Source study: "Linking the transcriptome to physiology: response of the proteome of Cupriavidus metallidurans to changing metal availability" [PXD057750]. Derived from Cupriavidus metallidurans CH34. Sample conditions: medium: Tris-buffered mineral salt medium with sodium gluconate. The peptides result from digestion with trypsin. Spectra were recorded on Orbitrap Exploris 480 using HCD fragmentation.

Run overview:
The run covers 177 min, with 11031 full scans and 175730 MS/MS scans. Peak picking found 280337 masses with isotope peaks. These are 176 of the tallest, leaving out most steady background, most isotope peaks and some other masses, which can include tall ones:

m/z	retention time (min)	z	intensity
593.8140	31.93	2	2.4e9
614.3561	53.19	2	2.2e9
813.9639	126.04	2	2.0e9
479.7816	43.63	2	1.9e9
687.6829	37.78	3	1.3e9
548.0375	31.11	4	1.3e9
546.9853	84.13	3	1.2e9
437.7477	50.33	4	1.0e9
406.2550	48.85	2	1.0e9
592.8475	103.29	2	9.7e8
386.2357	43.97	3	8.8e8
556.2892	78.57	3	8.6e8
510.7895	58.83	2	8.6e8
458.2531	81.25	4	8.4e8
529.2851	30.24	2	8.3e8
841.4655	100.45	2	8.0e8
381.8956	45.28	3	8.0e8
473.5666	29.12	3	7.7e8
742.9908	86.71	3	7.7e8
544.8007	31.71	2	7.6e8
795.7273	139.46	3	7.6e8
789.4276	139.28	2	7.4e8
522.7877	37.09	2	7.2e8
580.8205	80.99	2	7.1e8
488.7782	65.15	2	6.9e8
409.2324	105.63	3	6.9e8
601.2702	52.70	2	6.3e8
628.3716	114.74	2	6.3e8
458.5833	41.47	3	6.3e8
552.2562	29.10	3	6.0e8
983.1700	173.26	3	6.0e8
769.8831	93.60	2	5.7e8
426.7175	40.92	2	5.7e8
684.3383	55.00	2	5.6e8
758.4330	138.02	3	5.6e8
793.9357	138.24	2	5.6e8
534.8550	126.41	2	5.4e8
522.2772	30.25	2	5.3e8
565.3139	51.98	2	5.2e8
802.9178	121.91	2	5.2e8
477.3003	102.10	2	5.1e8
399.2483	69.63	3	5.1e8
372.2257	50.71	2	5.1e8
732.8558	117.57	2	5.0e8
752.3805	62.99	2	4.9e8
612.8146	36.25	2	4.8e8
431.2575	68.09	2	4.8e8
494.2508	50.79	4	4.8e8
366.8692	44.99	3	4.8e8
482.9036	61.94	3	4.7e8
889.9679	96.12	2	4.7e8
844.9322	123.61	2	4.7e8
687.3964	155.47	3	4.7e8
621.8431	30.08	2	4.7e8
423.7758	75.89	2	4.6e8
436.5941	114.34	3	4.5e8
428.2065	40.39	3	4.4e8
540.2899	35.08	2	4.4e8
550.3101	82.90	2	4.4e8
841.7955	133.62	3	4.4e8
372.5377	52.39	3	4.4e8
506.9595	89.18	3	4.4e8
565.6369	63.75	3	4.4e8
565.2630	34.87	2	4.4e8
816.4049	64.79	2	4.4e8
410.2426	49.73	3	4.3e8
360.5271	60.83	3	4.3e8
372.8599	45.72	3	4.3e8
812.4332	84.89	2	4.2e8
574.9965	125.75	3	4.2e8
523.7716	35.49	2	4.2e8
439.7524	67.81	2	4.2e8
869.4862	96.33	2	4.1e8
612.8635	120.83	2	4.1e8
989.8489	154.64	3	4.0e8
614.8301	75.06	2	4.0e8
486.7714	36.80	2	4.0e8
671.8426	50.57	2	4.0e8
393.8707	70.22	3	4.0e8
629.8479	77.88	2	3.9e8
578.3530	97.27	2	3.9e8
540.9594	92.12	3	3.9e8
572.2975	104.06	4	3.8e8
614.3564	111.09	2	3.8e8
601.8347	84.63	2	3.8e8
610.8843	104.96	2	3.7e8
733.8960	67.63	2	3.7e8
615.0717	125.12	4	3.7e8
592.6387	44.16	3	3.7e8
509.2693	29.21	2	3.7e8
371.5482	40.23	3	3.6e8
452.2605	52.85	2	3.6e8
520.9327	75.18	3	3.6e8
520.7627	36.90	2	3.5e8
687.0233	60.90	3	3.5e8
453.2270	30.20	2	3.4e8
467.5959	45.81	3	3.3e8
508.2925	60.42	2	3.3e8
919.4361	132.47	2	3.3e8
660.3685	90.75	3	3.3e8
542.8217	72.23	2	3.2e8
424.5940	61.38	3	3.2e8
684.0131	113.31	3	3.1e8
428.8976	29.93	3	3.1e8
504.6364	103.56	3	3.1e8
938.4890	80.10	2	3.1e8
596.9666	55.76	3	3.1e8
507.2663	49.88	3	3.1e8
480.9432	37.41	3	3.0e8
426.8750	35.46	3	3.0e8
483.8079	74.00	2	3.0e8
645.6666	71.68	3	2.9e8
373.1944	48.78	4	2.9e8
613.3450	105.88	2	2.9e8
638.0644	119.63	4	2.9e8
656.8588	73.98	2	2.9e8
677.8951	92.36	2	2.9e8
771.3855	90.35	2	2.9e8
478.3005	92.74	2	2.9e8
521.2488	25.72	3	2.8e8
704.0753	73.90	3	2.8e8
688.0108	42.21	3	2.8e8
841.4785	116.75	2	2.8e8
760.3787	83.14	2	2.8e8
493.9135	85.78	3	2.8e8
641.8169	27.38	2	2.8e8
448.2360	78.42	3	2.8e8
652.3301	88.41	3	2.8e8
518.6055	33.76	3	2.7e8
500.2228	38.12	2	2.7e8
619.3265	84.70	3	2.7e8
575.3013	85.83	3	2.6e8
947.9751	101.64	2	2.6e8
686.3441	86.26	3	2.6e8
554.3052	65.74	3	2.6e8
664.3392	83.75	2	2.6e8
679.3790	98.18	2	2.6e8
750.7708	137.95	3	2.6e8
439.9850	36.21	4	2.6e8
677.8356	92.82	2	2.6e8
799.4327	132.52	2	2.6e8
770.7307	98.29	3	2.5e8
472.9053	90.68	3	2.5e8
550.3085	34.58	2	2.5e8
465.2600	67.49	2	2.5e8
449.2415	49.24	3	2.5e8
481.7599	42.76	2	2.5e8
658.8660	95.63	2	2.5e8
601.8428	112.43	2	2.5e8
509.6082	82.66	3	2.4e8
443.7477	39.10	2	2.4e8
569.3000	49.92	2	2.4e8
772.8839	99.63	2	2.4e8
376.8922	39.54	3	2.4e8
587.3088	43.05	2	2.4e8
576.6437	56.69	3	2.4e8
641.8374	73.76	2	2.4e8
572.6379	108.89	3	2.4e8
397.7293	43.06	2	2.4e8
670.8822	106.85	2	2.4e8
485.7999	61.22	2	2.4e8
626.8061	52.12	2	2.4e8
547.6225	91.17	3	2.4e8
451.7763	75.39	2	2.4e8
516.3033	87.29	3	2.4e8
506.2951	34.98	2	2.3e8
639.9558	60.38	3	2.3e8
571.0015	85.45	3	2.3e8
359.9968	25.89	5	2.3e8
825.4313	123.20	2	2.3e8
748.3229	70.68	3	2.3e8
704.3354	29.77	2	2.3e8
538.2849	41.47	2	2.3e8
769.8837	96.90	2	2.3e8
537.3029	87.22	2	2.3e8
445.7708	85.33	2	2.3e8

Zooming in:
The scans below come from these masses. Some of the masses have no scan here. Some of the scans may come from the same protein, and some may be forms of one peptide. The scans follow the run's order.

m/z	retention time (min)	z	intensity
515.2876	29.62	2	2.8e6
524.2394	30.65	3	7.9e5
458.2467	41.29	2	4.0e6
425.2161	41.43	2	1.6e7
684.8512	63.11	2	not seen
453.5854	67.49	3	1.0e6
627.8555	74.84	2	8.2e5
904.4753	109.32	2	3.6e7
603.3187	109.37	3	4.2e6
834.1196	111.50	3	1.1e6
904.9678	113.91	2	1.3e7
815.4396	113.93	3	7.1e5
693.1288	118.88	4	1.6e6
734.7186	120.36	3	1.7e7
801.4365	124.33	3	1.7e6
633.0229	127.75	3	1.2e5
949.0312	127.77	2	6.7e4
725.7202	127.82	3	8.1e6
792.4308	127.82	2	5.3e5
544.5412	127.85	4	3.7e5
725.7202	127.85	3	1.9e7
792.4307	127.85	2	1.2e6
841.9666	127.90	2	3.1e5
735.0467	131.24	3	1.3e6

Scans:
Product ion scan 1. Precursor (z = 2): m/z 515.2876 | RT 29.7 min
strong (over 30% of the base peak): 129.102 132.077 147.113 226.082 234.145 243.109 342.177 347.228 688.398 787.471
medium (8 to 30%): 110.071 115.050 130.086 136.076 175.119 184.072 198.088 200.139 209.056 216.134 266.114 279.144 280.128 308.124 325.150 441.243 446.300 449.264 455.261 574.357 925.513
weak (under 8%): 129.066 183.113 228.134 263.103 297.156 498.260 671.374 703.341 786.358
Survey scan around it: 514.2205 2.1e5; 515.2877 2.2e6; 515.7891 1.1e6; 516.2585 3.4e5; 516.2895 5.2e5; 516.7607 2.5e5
Annotated peaks: y1 147.113; y2 234.145; y3 347.228; y4 446.300; y5 574.357; y6 688.398; y7 787.471; b2 243.109; b3 342.177; y1-H2O 129.102; y1-NH3 130.086; y2-H2O 216.134; y6-NH3 671.374; y8-H2O++ 449.264; b2-NH3 226.082; b3-NH3 325.150; internal QV-CO 200.139; internal QV 228.134; internal VNQV 441.243; internal NQVL 455.261
ID: NQVNQVLSK, confident, 99%

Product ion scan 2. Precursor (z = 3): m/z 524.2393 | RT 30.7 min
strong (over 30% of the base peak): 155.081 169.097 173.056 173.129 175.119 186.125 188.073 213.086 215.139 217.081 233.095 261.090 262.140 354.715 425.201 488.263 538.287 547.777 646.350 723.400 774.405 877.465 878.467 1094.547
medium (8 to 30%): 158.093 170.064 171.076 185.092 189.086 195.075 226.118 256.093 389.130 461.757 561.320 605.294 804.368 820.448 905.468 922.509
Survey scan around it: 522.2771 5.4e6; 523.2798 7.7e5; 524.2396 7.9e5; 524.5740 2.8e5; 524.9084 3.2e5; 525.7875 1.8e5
Annotated peaks: y2 262.140; y3 425.201; y4 538.287; y5 723.400; y7 922.509; y7++ 461.757; y9 1094.547; y9++ 547.777; y10++ 605.294; b2 261.090; y7-NH3 905.468; a2 233.095; internal TDGD 389.130
ID: METDGDAQK[Carbamidomethyl]LYDK, fairly confident, 90%

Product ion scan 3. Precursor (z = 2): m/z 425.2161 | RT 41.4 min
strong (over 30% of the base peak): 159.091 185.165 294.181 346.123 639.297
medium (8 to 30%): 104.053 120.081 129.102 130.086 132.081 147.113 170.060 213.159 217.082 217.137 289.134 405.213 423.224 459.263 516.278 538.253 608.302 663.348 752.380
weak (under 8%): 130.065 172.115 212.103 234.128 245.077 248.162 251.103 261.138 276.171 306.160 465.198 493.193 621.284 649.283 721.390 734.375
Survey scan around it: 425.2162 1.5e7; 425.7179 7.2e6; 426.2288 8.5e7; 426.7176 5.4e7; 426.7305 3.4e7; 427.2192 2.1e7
Annotated peaks: y1 147.113; y2 248.162; y4 459.263; y5 516.278; y6 663.348; y1-H2O 129.102; y1-NH3 130.086; a2 306.160; immonium F 120.081; immonium W 159.091
ID: WFGPNTK, confident, 99%

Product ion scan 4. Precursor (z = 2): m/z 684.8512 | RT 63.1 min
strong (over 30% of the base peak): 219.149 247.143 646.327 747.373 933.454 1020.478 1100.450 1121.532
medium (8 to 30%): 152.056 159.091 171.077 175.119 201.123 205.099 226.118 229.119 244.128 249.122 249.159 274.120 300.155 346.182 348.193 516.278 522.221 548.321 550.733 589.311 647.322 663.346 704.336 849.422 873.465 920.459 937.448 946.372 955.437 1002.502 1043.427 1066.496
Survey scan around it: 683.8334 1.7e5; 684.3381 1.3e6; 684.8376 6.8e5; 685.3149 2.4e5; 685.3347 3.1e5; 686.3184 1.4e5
Annotated peaks: y5 516.278; y6 663.346; y7 849.422; b9 1121.532; y6-NH3 646.327; a2 249.159; immonium W 159.091
ID: LYDKWFGPNTK, fairly confident, 90%

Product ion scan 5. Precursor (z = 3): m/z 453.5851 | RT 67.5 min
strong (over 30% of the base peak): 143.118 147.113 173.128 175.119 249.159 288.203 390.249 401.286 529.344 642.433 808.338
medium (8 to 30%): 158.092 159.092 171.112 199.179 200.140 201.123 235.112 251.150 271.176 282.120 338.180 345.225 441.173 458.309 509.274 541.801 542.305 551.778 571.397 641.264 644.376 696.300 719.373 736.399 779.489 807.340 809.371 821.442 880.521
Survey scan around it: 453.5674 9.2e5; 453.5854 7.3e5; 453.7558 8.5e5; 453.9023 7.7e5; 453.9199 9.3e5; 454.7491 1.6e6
Annotated peaks: y1 175.119; y2 288.203; y3 345.225; y4 458.309; y5 529.344; y6 642.433; y7 779.489; y7++ 390.249; y10++ 541.801; y1-NH3 158.092; y2-NH3 271.176; a2 249.159; internal LG-CO 143.118; internal LG 171.112; internal LS-CO 173.128; internal LS 201.123; internal HL 251.150; internal SSEH 441.173
ID: YLSSEHLALGIR, confident, 99%

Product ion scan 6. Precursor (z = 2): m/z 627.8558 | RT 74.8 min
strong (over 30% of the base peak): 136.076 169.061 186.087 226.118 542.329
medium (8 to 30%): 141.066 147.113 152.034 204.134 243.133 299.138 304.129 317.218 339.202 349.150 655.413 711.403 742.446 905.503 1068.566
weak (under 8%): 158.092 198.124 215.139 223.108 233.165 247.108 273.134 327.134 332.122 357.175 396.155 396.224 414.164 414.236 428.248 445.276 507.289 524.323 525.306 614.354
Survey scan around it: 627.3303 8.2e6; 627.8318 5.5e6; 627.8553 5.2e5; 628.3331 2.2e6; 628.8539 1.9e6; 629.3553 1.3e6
Annotated peaks: nothing assigned
ID: unassigned

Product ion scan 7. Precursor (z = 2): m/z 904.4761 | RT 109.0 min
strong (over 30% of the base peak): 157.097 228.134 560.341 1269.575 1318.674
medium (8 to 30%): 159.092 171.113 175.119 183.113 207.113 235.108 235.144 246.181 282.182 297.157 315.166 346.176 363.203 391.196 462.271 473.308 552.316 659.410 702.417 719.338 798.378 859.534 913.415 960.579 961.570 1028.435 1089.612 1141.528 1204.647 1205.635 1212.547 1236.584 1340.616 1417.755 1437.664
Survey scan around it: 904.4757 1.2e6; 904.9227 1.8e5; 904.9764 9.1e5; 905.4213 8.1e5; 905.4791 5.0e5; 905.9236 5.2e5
Annotated peaks: y2 246.181; y4 473.308; y5 560.341; y6 659.410; y8 859.534; y9 960.579; y10 1089.612; y11 1204.647; y12 1318.674; y13 1417.755; b2 157.097; b3 228.134; b4 391.196; b7 719.338; a4 363.203; internal VA 171.113; internal AY-CO 207.113; internal AY 235.108; internal SNL-H2O 297.157; internal SNL 315.166
ID: GVAYVNDETSLVSNLVK, confident, 99%

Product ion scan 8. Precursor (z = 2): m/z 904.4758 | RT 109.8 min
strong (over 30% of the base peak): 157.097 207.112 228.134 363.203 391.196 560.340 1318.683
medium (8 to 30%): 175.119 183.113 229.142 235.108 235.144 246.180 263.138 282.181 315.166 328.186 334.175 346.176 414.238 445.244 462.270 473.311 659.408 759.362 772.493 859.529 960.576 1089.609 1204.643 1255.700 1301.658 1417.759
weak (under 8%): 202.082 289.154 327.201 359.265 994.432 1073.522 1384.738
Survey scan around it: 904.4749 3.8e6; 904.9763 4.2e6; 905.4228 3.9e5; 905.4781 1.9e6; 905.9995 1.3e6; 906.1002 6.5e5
The same precursor as scan 7. Recurring here: scan 7's y5, y6, y8, y9, y10, y11, y12 and y13.
Annotated peaks: y2 246.180; y3 359.265; y4 473.311; y5 560.340; y6 659.408; y7 772.493; y8 859.529; y9 960.576; y10 1089.609; y11 1204.643; y12 1318.683; y13 1417.759; b2 157.097; b3 228.134; b4 391.196; y12-NH3 1301.658; a4 363.203; internal SN 202.082; internal AY-CO 207.112; internal AY 235.108; internal YV-CO 235.144; internal YV 263.138; internal SNL 315.166; internal NLV 327.201; internal VAY 334.175; internal LVSN 414.238
ID: GVAYVNDETSLVSNLVK, confident, 99%

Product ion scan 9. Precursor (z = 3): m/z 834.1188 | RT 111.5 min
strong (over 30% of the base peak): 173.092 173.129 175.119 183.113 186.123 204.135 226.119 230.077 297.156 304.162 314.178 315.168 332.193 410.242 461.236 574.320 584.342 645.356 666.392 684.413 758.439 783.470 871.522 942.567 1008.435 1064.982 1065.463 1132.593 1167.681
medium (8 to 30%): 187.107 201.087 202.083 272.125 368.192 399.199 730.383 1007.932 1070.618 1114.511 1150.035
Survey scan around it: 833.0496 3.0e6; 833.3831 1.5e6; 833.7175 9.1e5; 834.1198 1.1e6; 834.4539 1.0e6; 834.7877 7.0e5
Annotated peaks: y2 204.135; y3 332.193; y4 461.236; y5 574.320; y6 645.356; y7 758.439; y8 871.522; y9 942.567; y10 1070.618; y11 1167.681; y11++ 584.342; b6 684.413; b7 783.470; b10 1132.593; y2-H2O 186.123; y2-NH3 187.107; y3-NH3 315.168; y6-H2O++ 314.178; b6-H2O 666.392; internal AT 173.092; internal NS 202.083; internal PQ 226.119; internal DN 230.077; internal PQA 297.156; internal PQAL 410.242
ID: IK[Carbamidomethyl]NATVVSFDNSPQALLALEQGK, tentative, 45%; [Carbamidomethyl]-IKNATVVSFDNSPQALLALEQGK, doubtful, 25%

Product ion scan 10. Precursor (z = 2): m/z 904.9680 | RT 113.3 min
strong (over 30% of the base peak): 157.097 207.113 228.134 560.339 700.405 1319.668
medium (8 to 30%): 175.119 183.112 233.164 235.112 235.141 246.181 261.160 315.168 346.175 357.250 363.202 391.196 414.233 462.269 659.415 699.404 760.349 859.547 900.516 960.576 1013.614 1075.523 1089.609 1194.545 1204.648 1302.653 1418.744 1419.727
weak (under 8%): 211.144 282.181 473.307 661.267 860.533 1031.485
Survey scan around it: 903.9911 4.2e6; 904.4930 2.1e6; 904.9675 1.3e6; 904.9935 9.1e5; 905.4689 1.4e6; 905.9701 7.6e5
Against scan 7, the neutral mass is about 0.98 Da heavier. Shared peaks include that scan's b4, y2, y4, y5, y6, y9, y10 and y11. Shifted by that mass: scan 7's y12 to 1319.668, y13 to 1418.744.
Annotated peaks: y2 246.181; y4 473.307; y5 560.339; y6 659.415; y9 960.576; y10 1089.609; y11 1204.648; y12 1319.668; y13 1418.744; b2 157.097; b3 228.134; b4 391.196; y12-NH3 1302.653; a4 363.202; internal SNL 315.168; internal LVSN 414.233
ID: GVAYVN[Deamidated]DETSLVSNLVK, confident, 99%

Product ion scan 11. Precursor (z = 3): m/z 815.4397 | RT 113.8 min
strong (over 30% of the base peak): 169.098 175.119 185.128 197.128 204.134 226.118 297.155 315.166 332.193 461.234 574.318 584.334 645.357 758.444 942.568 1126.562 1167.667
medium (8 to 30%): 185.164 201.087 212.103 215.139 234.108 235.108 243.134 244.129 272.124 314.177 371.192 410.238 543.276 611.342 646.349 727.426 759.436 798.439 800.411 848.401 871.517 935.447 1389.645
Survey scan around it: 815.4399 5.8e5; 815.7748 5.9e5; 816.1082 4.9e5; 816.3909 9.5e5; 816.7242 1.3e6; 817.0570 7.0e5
Annotated peaks: y2 204.134; y3 332.193; y4 461.234; y5 574.318; y6 645.357; y7 758.444; y8 871.517; y9 942.568; y11 1167.667; y11++ 584.334; b7 727.426; y3-NH3 315.166; y6-H2O++ 314.177; b4-H2O 410.238; b6-NH3 611.342; internal AL 185.128; internal LE-CO 215.139; internal PQ 226.118; internal SF 235.108; internal LE 243.134; internal KN[Deamidated] 244.129; internal PQA 297.155; internal LEQ 371.192
ID: IKN[Deamidated]ATVVSFDNSPQALLALEQGK, leaning, 65%; IKNATVVSFDN[Deamidated]SPQALLALEQGK, doubtful, 5%

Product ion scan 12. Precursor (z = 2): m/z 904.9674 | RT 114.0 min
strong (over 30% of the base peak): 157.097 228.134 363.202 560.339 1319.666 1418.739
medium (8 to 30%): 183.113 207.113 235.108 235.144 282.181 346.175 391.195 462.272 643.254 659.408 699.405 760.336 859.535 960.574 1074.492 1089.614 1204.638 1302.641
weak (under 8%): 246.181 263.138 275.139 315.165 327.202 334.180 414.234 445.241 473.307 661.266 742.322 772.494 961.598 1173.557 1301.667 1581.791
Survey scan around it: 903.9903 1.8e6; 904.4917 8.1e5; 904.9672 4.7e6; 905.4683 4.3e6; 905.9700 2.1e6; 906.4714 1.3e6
Same precursor as scan 10. Shared peaks include that scan's y4, y5, y6, y9, y10, y11, y12 and y13.
Annotated peaks: y2 246.181; y4 473.307; y5 560.339; y6 659.408; y7 772.494; y9 960.574; y10 1089.614; y11 1204.638; y12 1319.666; y13 1418.739; y14 1581.791; b2 157.097; b3 228.134; b4 391.195; y12-H2O 1301.667; y12-NH3 1302.641; a4 363.202; internal AY-CO 207.113; internal AY 235.108; internal YV-CO 235.144; internal YV 263.138; internal SNL 315.165; internal NLV 327.202; internal LVSN 414.234
ID: GVAYVN[Deamidated]DETSLVSNLVK, confident, 99%

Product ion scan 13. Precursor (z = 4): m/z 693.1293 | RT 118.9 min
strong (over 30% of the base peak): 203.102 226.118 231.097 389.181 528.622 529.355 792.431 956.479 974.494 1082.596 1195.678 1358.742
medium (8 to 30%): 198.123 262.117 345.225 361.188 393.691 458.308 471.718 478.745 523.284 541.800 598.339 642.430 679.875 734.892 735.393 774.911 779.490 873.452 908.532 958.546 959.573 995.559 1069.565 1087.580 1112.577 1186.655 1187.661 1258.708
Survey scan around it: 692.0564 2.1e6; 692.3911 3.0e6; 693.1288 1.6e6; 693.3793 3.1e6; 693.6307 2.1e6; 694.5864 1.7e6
Against scan 5, the neutral mass is about 1410.75 Da heavier. Shared peaks include that scan's y3, y4, y6, y7 and y10++.
Annotated peaks: y3 345.225; y4 458.308; y6 642.430; y7 779.490; y8 908.532; y9 995.559; y10 1082.596; y10++ 541.800; y11 1195.678; y11++ 598.339; y12 1358.742; y12++ 679.875; y14++ 792.431; y14+++ 528.622; b8 873.452; b9 974.494; b10 1087.580; b11 1186.655; y13-NH3++ 735.393; b9-H2O 956.479; b9-H2O++ 478.745; b10-H2O 1069.565; b20-NH3++ 1112.577; internal PQ-CO 198.123; internal PQ 226.118; internal PQY 389.181; b11 isotope 1187.661
ID: LGPAAK[Carbamidomethyl]DYTLVPQYLSSEHLALGIR, tentative, 60%; [Carbamidomethyl]-LGPAAKDYTLVPQYLSSEHLALGIR, doubtful, 5%

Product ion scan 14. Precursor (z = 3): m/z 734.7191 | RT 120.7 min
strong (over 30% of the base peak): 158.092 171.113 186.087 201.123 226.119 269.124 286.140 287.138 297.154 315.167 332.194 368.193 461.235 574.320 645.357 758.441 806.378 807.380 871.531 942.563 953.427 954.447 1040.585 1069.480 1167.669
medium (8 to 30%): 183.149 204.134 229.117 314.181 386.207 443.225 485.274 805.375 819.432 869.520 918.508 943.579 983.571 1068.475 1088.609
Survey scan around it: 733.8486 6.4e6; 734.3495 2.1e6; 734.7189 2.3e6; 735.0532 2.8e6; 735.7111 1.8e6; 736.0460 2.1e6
Annotated peaks: y2 204.134; y3 332.194; y4 461.235; y5 574.320; y6 645.357; y7 758.441; y8 871.531; y9 942.563; y11 1167.669; b2 186.087; b3 287.138; b4 386.207; b5 485.274; y3-NH3 315.167; y4-H2O 443.225; y6-H2O++ 314.181; b3-H2O 269.124; b4-H2O 368.193; a2 158.092; internal TV 201.123; internal PQ 226.119; internal PQA 297.154
ID: NATVVSFDNSPQALLALEQGK, confident, 99%

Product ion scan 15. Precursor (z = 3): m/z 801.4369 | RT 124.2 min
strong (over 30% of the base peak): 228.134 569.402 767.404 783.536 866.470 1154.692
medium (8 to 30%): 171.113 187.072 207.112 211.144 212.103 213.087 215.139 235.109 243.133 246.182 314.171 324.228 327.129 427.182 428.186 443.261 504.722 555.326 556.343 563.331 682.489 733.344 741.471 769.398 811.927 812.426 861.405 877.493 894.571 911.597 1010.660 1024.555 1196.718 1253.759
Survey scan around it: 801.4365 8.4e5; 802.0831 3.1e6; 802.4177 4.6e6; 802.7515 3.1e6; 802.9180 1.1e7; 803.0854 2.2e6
Annotated peaks: y5 443.261; y6 556.343; y11 1154.692; y12 1253.759; b3 228.134
ID: GVAYVNDETSLVSNLVK[Carbamidomethyl]LGPAAK, tentative, 40%

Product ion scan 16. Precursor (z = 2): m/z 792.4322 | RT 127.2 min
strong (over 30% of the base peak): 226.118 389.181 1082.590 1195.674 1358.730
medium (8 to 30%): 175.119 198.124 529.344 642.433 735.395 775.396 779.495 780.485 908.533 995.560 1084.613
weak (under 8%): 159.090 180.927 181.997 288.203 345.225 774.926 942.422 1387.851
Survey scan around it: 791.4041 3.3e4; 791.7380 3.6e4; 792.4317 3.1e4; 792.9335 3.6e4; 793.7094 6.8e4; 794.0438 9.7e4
Against scan 5, the neutral mass is about 225.12 Da heavier. The peaks in common include that scan's y1, y2, y3, y5, y6 and y7.
Annotated peaks: y1 175.119; y2 288.203; y3 345.225; y5 529.344; y6 642.433; y7 779.495; y8 908.533; y9 995.560; y10 1082.590; y11 1195.674; y12 1358.730; b2 226.118; b3 389.181; b8 942.422; y13-NH3++ 735.395; a2 198.124
ID: PQYLSSEHLALGIR, confident, 99%

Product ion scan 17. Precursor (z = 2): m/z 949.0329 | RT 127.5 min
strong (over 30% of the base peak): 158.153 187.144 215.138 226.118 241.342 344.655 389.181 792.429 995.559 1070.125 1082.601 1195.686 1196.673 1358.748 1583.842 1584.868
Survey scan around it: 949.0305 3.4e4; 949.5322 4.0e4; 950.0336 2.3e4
Relative to scan 16, this peptide measures about 313.20 Da heavier. Recurring here: scan 16's y9, y10, y11 and y12.
Annotated peaks: y9 995.559; y10 1082.601; y11 1195.686; y12 1358.748; y14 1583.842; y14++ 792.429; b2 215.138; a2 187.144; internal PQ 226.118; internal PQY 389.181
ID: TLVPQYLSSEHLALGIR, fairly confident, 90%

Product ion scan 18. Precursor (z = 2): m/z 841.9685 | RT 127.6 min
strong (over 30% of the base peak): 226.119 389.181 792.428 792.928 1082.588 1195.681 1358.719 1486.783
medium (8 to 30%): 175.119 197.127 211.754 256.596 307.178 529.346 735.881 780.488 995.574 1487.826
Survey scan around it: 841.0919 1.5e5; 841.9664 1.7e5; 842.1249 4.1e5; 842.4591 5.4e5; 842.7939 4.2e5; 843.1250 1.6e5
Relative to scan 16, the neutral mass is about 99.07 Da heavier. Shared peaks include that scan's y1, y5, y9, y10, y11 and y12.
Annotated peaks: y1 175.119; y5 529.346; y9 995.574; y10 1082.588; y11 1195.681; y12 1358.719; y13 1486.783; y14++ 792.428; b2 197.127; b3-H2O 307.178; internal PQ 226.119; internal PQY 389.181; y14++ isotope 792.928
ID: VPQYLSSEHLALGIR, confident, 99%

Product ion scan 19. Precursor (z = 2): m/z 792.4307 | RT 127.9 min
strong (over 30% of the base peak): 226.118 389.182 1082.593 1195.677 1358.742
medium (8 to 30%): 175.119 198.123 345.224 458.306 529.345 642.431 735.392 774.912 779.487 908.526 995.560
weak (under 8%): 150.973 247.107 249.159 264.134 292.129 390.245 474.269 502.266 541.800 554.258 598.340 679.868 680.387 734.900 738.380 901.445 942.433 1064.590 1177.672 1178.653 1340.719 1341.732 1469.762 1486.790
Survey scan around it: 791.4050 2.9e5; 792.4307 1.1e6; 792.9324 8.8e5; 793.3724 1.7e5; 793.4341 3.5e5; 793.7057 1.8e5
Same precursor as scan 16. The peaks in common include that scan's y5, y6, y7, y8, y9, y10, y11 and y12.
Annotated peaks: y1 175.119; y3 345.224; y4 458.306; y5 529.345; y6 642.431; y7 779.487; y7++ 390.245; y8 908.526; y9 995.560; y10 1082.593; y10++ 541.800; y11 1195.677; y11++ 598.340; y12 1358.742; y12++ 679.868; y13 1486.790; b2 226.118; b3 389.182; b4 502.266; b8 942.433; y10-H2O 1064.590; y11-H2O 1177.672; y11-NH3 1178.653; y12-H2O 1340.719; y13-NH3 1469.762; y13-H2O++ 734.900; y13-NH3++ 735.392; a2 198.123; a4 474.269; internal QY-CO 264.134; internal QY 292.129; y12-H2O isotope 1341.732
ID: PQYLSSEHLALGIR, confident, 99%

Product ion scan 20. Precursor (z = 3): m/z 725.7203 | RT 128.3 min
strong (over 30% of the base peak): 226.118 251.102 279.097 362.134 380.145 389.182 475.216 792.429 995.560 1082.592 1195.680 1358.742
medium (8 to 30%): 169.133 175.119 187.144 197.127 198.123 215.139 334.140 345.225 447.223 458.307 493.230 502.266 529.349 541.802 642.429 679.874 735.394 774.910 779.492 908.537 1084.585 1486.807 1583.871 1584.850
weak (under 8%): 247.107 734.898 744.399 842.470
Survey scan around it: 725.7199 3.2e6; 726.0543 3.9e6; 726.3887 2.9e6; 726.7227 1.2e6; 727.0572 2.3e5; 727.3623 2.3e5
Against scan 17, this peptide measures about 278.09 Da heavier. Recurring here: that scan's y9, y10, y11, y12 and y14++. Shifted by that mass: that scan's b2 to 493.230 (b4 here).
Annotated peaks: y1 175.119; y3 345.225; y4 458.307; y5 529.349; y6 642.429; y7 779.492; y8 908.537; y9 995.560; y10 1082.592; y10++ 541.802; y11 1195.680; y12 1358.742; y12++ 679.874; y13 1486.807; y14++ 792.429; b2 279.097; b3 380.145; b4 493.230; y13-H2O++ 734.898; y13-NH3++ 735.394; b3-H2O 362.134; b4-H2O 475.216; a2 251.102; internal VP-CO 169.133; internal TL-CO 187.144; internal VP 197.127; internal PQ-CO 198.123; internal TL 215.139; internal PQ 226.118; internal PQY 389.182; internal PQYL 502.266
ID: DYTLVPQYLSSEHLALGIR, confident, 99%

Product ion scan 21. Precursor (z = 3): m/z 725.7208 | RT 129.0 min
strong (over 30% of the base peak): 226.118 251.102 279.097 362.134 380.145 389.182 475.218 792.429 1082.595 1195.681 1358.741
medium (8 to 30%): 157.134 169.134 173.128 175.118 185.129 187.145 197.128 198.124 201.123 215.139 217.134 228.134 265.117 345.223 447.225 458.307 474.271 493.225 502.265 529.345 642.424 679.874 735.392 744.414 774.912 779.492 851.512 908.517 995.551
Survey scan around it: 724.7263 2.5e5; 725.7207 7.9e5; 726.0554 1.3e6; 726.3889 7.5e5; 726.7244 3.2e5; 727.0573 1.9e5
The same precursor as scan 20. The peaks in common include that scan's y6, y7, y9, y10, y11, y12, y12++ and y14++.
Annotated peaks: y1 175.118; y3 345.223; y4 458.307; y5 529.345; y6 642.424; y7 779.492; y9 995.551; y10 1082.595; y11 1195.681; y12 1358.741; y12++ 679.874; y14++ 792.429; b2 279.097; b3 380.145; b4 493.225; y13-NH3++ 735.392; b3-H2O 362.134; b4-H2O 475.218; a2 251.102; internal LA-CO 157.134; internal VP-CO 169.134; internal LS-CO 173.128; internal LA 185.129; internal TL-CO 187.145; internal VP 197.128; internal PQ-CO 198.124; internal LS 201.123; internal TL 215.139; internal PQ 226.118; internal YT 265.117; internal PQY 389.182; internal PQYL 502.265
ID: DYTLVPQYLSSEHLALGIR, confident, 99%

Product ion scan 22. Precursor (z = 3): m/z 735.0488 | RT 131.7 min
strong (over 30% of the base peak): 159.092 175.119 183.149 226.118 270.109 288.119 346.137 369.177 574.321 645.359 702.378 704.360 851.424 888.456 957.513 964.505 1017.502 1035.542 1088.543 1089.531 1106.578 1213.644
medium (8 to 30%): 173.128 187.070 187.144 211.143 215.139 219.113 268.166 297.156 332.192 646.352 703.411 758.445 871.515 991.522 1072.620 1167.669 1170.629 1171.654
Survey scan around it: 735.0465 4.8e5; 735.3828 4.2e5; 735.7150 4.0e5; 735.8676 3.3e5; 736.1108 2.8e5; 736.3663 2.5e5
Against scan 14, the neutral mass is about 0.99 Da heavier. The peaks in common include that scan's y3, y5, y6, y7, y8 and y11. Shifted by that mass: that scan's b2 to 187.070, b3 to 288.119.
Annotated peaks: y3 332.192; y5 574.321; y6 645.359; y7 758.445; y8 871.515; y11 1167.669; b2 187.070; b3 288.119; y20-H2O++ 1035.542; b3-H2O 270.109; b4-H2O 369.177; internal PQA 297.156
ID: N[Deamidated]ATVVSFDNSPQALLALEQGK, fairly confident, 90%

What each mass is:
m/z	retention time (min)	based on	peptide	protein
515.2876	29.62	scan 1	NQVNQVLSK	Amino-acid-binding periplasmic abc transporter protein (Q1LQK0)
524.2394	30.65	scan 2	METDGDAQK[Carbamidomethyl]LYDK	Amino-acid-binding periplasmic abc transporter protein (Q1LQK0)
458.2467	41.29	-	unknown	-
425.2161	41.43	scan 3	WFGPNTK	Amino-acid-binding periplasmic abc transporter protein (Q1LQK0)
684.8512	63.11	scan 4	LYDKWFGPNTK	Amino-acid-binding periplasmic abc transporter protein (Q1LQK0)
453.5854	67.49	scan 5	YLSSEHLALGIR	Amino-acid-binding periplasmic abc transporter protein (Q1LQK0)
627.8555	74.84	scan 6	unknown	-
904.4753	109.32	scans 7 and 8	GVAYVNDETSLVSNLVK	Amino-acid-binding periplasmic abc transporter protein (Q1LQK0)
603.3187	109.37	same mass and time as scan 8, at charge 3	GVAYVNDETSLVSNLVK	Amino-acid-binding periplasmic abc transporter protein (Q1LQK0)
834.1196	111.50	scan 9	IK[Carbamidomethyl]NATVVSFDNSPQALLALEQGK (only a guess)	Amino-acid-binding periplasmic abc transporter protein (Q1LQK0), if the peptide is right
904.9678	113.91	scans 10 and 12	GVAYVN[Deamidated]DETSLVSNLVK	Amino-acid-binding periplasmic abc transporter protein (Q1LQK0)
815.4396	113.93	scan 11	IKN[Deamidated]ATVVSFDNSPQALLALEQGK (uncertain)	Amino-acid-binding periplasmic abc transporter protein (Q1LQK0), if the peptide is right
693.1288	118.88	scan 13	LGPAAK[Carbamidomethyl]DYTLVPQYLSSEHLALGIR (uncertain)	Amino-acid-binding periplasmic abc transporter protein (Q1LQK0), if the peptide is right
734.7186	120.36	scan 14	NATVVSFDNSPQALLALEQGK	Amino-acid-binding periplasmic abc transporter protein (Q1LQK0)
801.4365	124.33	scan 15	GVAYVNDETSLVSNLVK[Carbamidomethyl]LGPAAK (only a guess)	Amino-acid-binding periplasmic abc transporter protein (Q1LQK0), if the peptide is right
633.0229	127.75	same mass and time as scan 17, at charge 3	TLVPQYLSSEHLALGIR	Amino-acid-binding periplasmic abc transporter protein (Q1LQK0)
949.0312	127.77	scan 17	TLVPQYLSSEHLALGIR	Amino-acid-binding periplasmic abc transporter protein (Q1LQK0)
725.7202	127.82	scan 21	DYTLVPQYLSSEHLALGIR	Amino-acid-binding periplasmic abc transporter protein (Q1LQK0)
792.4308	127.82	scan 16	PQYLSSEHLALGIR	Amino-acid-binding periplasmic abc transporter protein (Q1LQK0)
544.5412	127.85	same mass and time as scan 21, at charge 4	DYTLVPQYLSSEHLALGIR	Amino-acid-binding periplasmic abc transporter protein (Q1LQK0)
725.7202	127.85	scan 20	DYTLVPQYLSSEHLALGIR	Amino-acid-binding periplasmic abc transporter protein (Q1LQK0)
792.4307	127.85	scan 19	PQYLSSEHLALGIR	Amino-acid-binding periplasmic abc transporter protein (Q1LQK0)
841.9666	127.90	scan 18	VPQYLSSEHLALGIR	Amino-acid-binding periplasmic abc transporter protein (Q1LQK0)
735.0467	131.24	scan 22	N[Deamidated]ATVVSFDNSPQALLALEQGK	Amino-acid-binding periplasmic abc transporter protein (Q1LQK0)

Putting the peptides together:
- Scans 1, 2, 3, 4, 5, 7, 8, 10, 12, 14, 16, 17, 18, 19, 20, 21 and 22: 11 peptides of Amino-acid-binding periplasmic abc transporter protein (Rmet_0690, Q1LQK0). These scans cover residues 168-205, 212-230 and 238-266 of its 282 residues. Scans 9, 11, 13 and 15 may belong here too.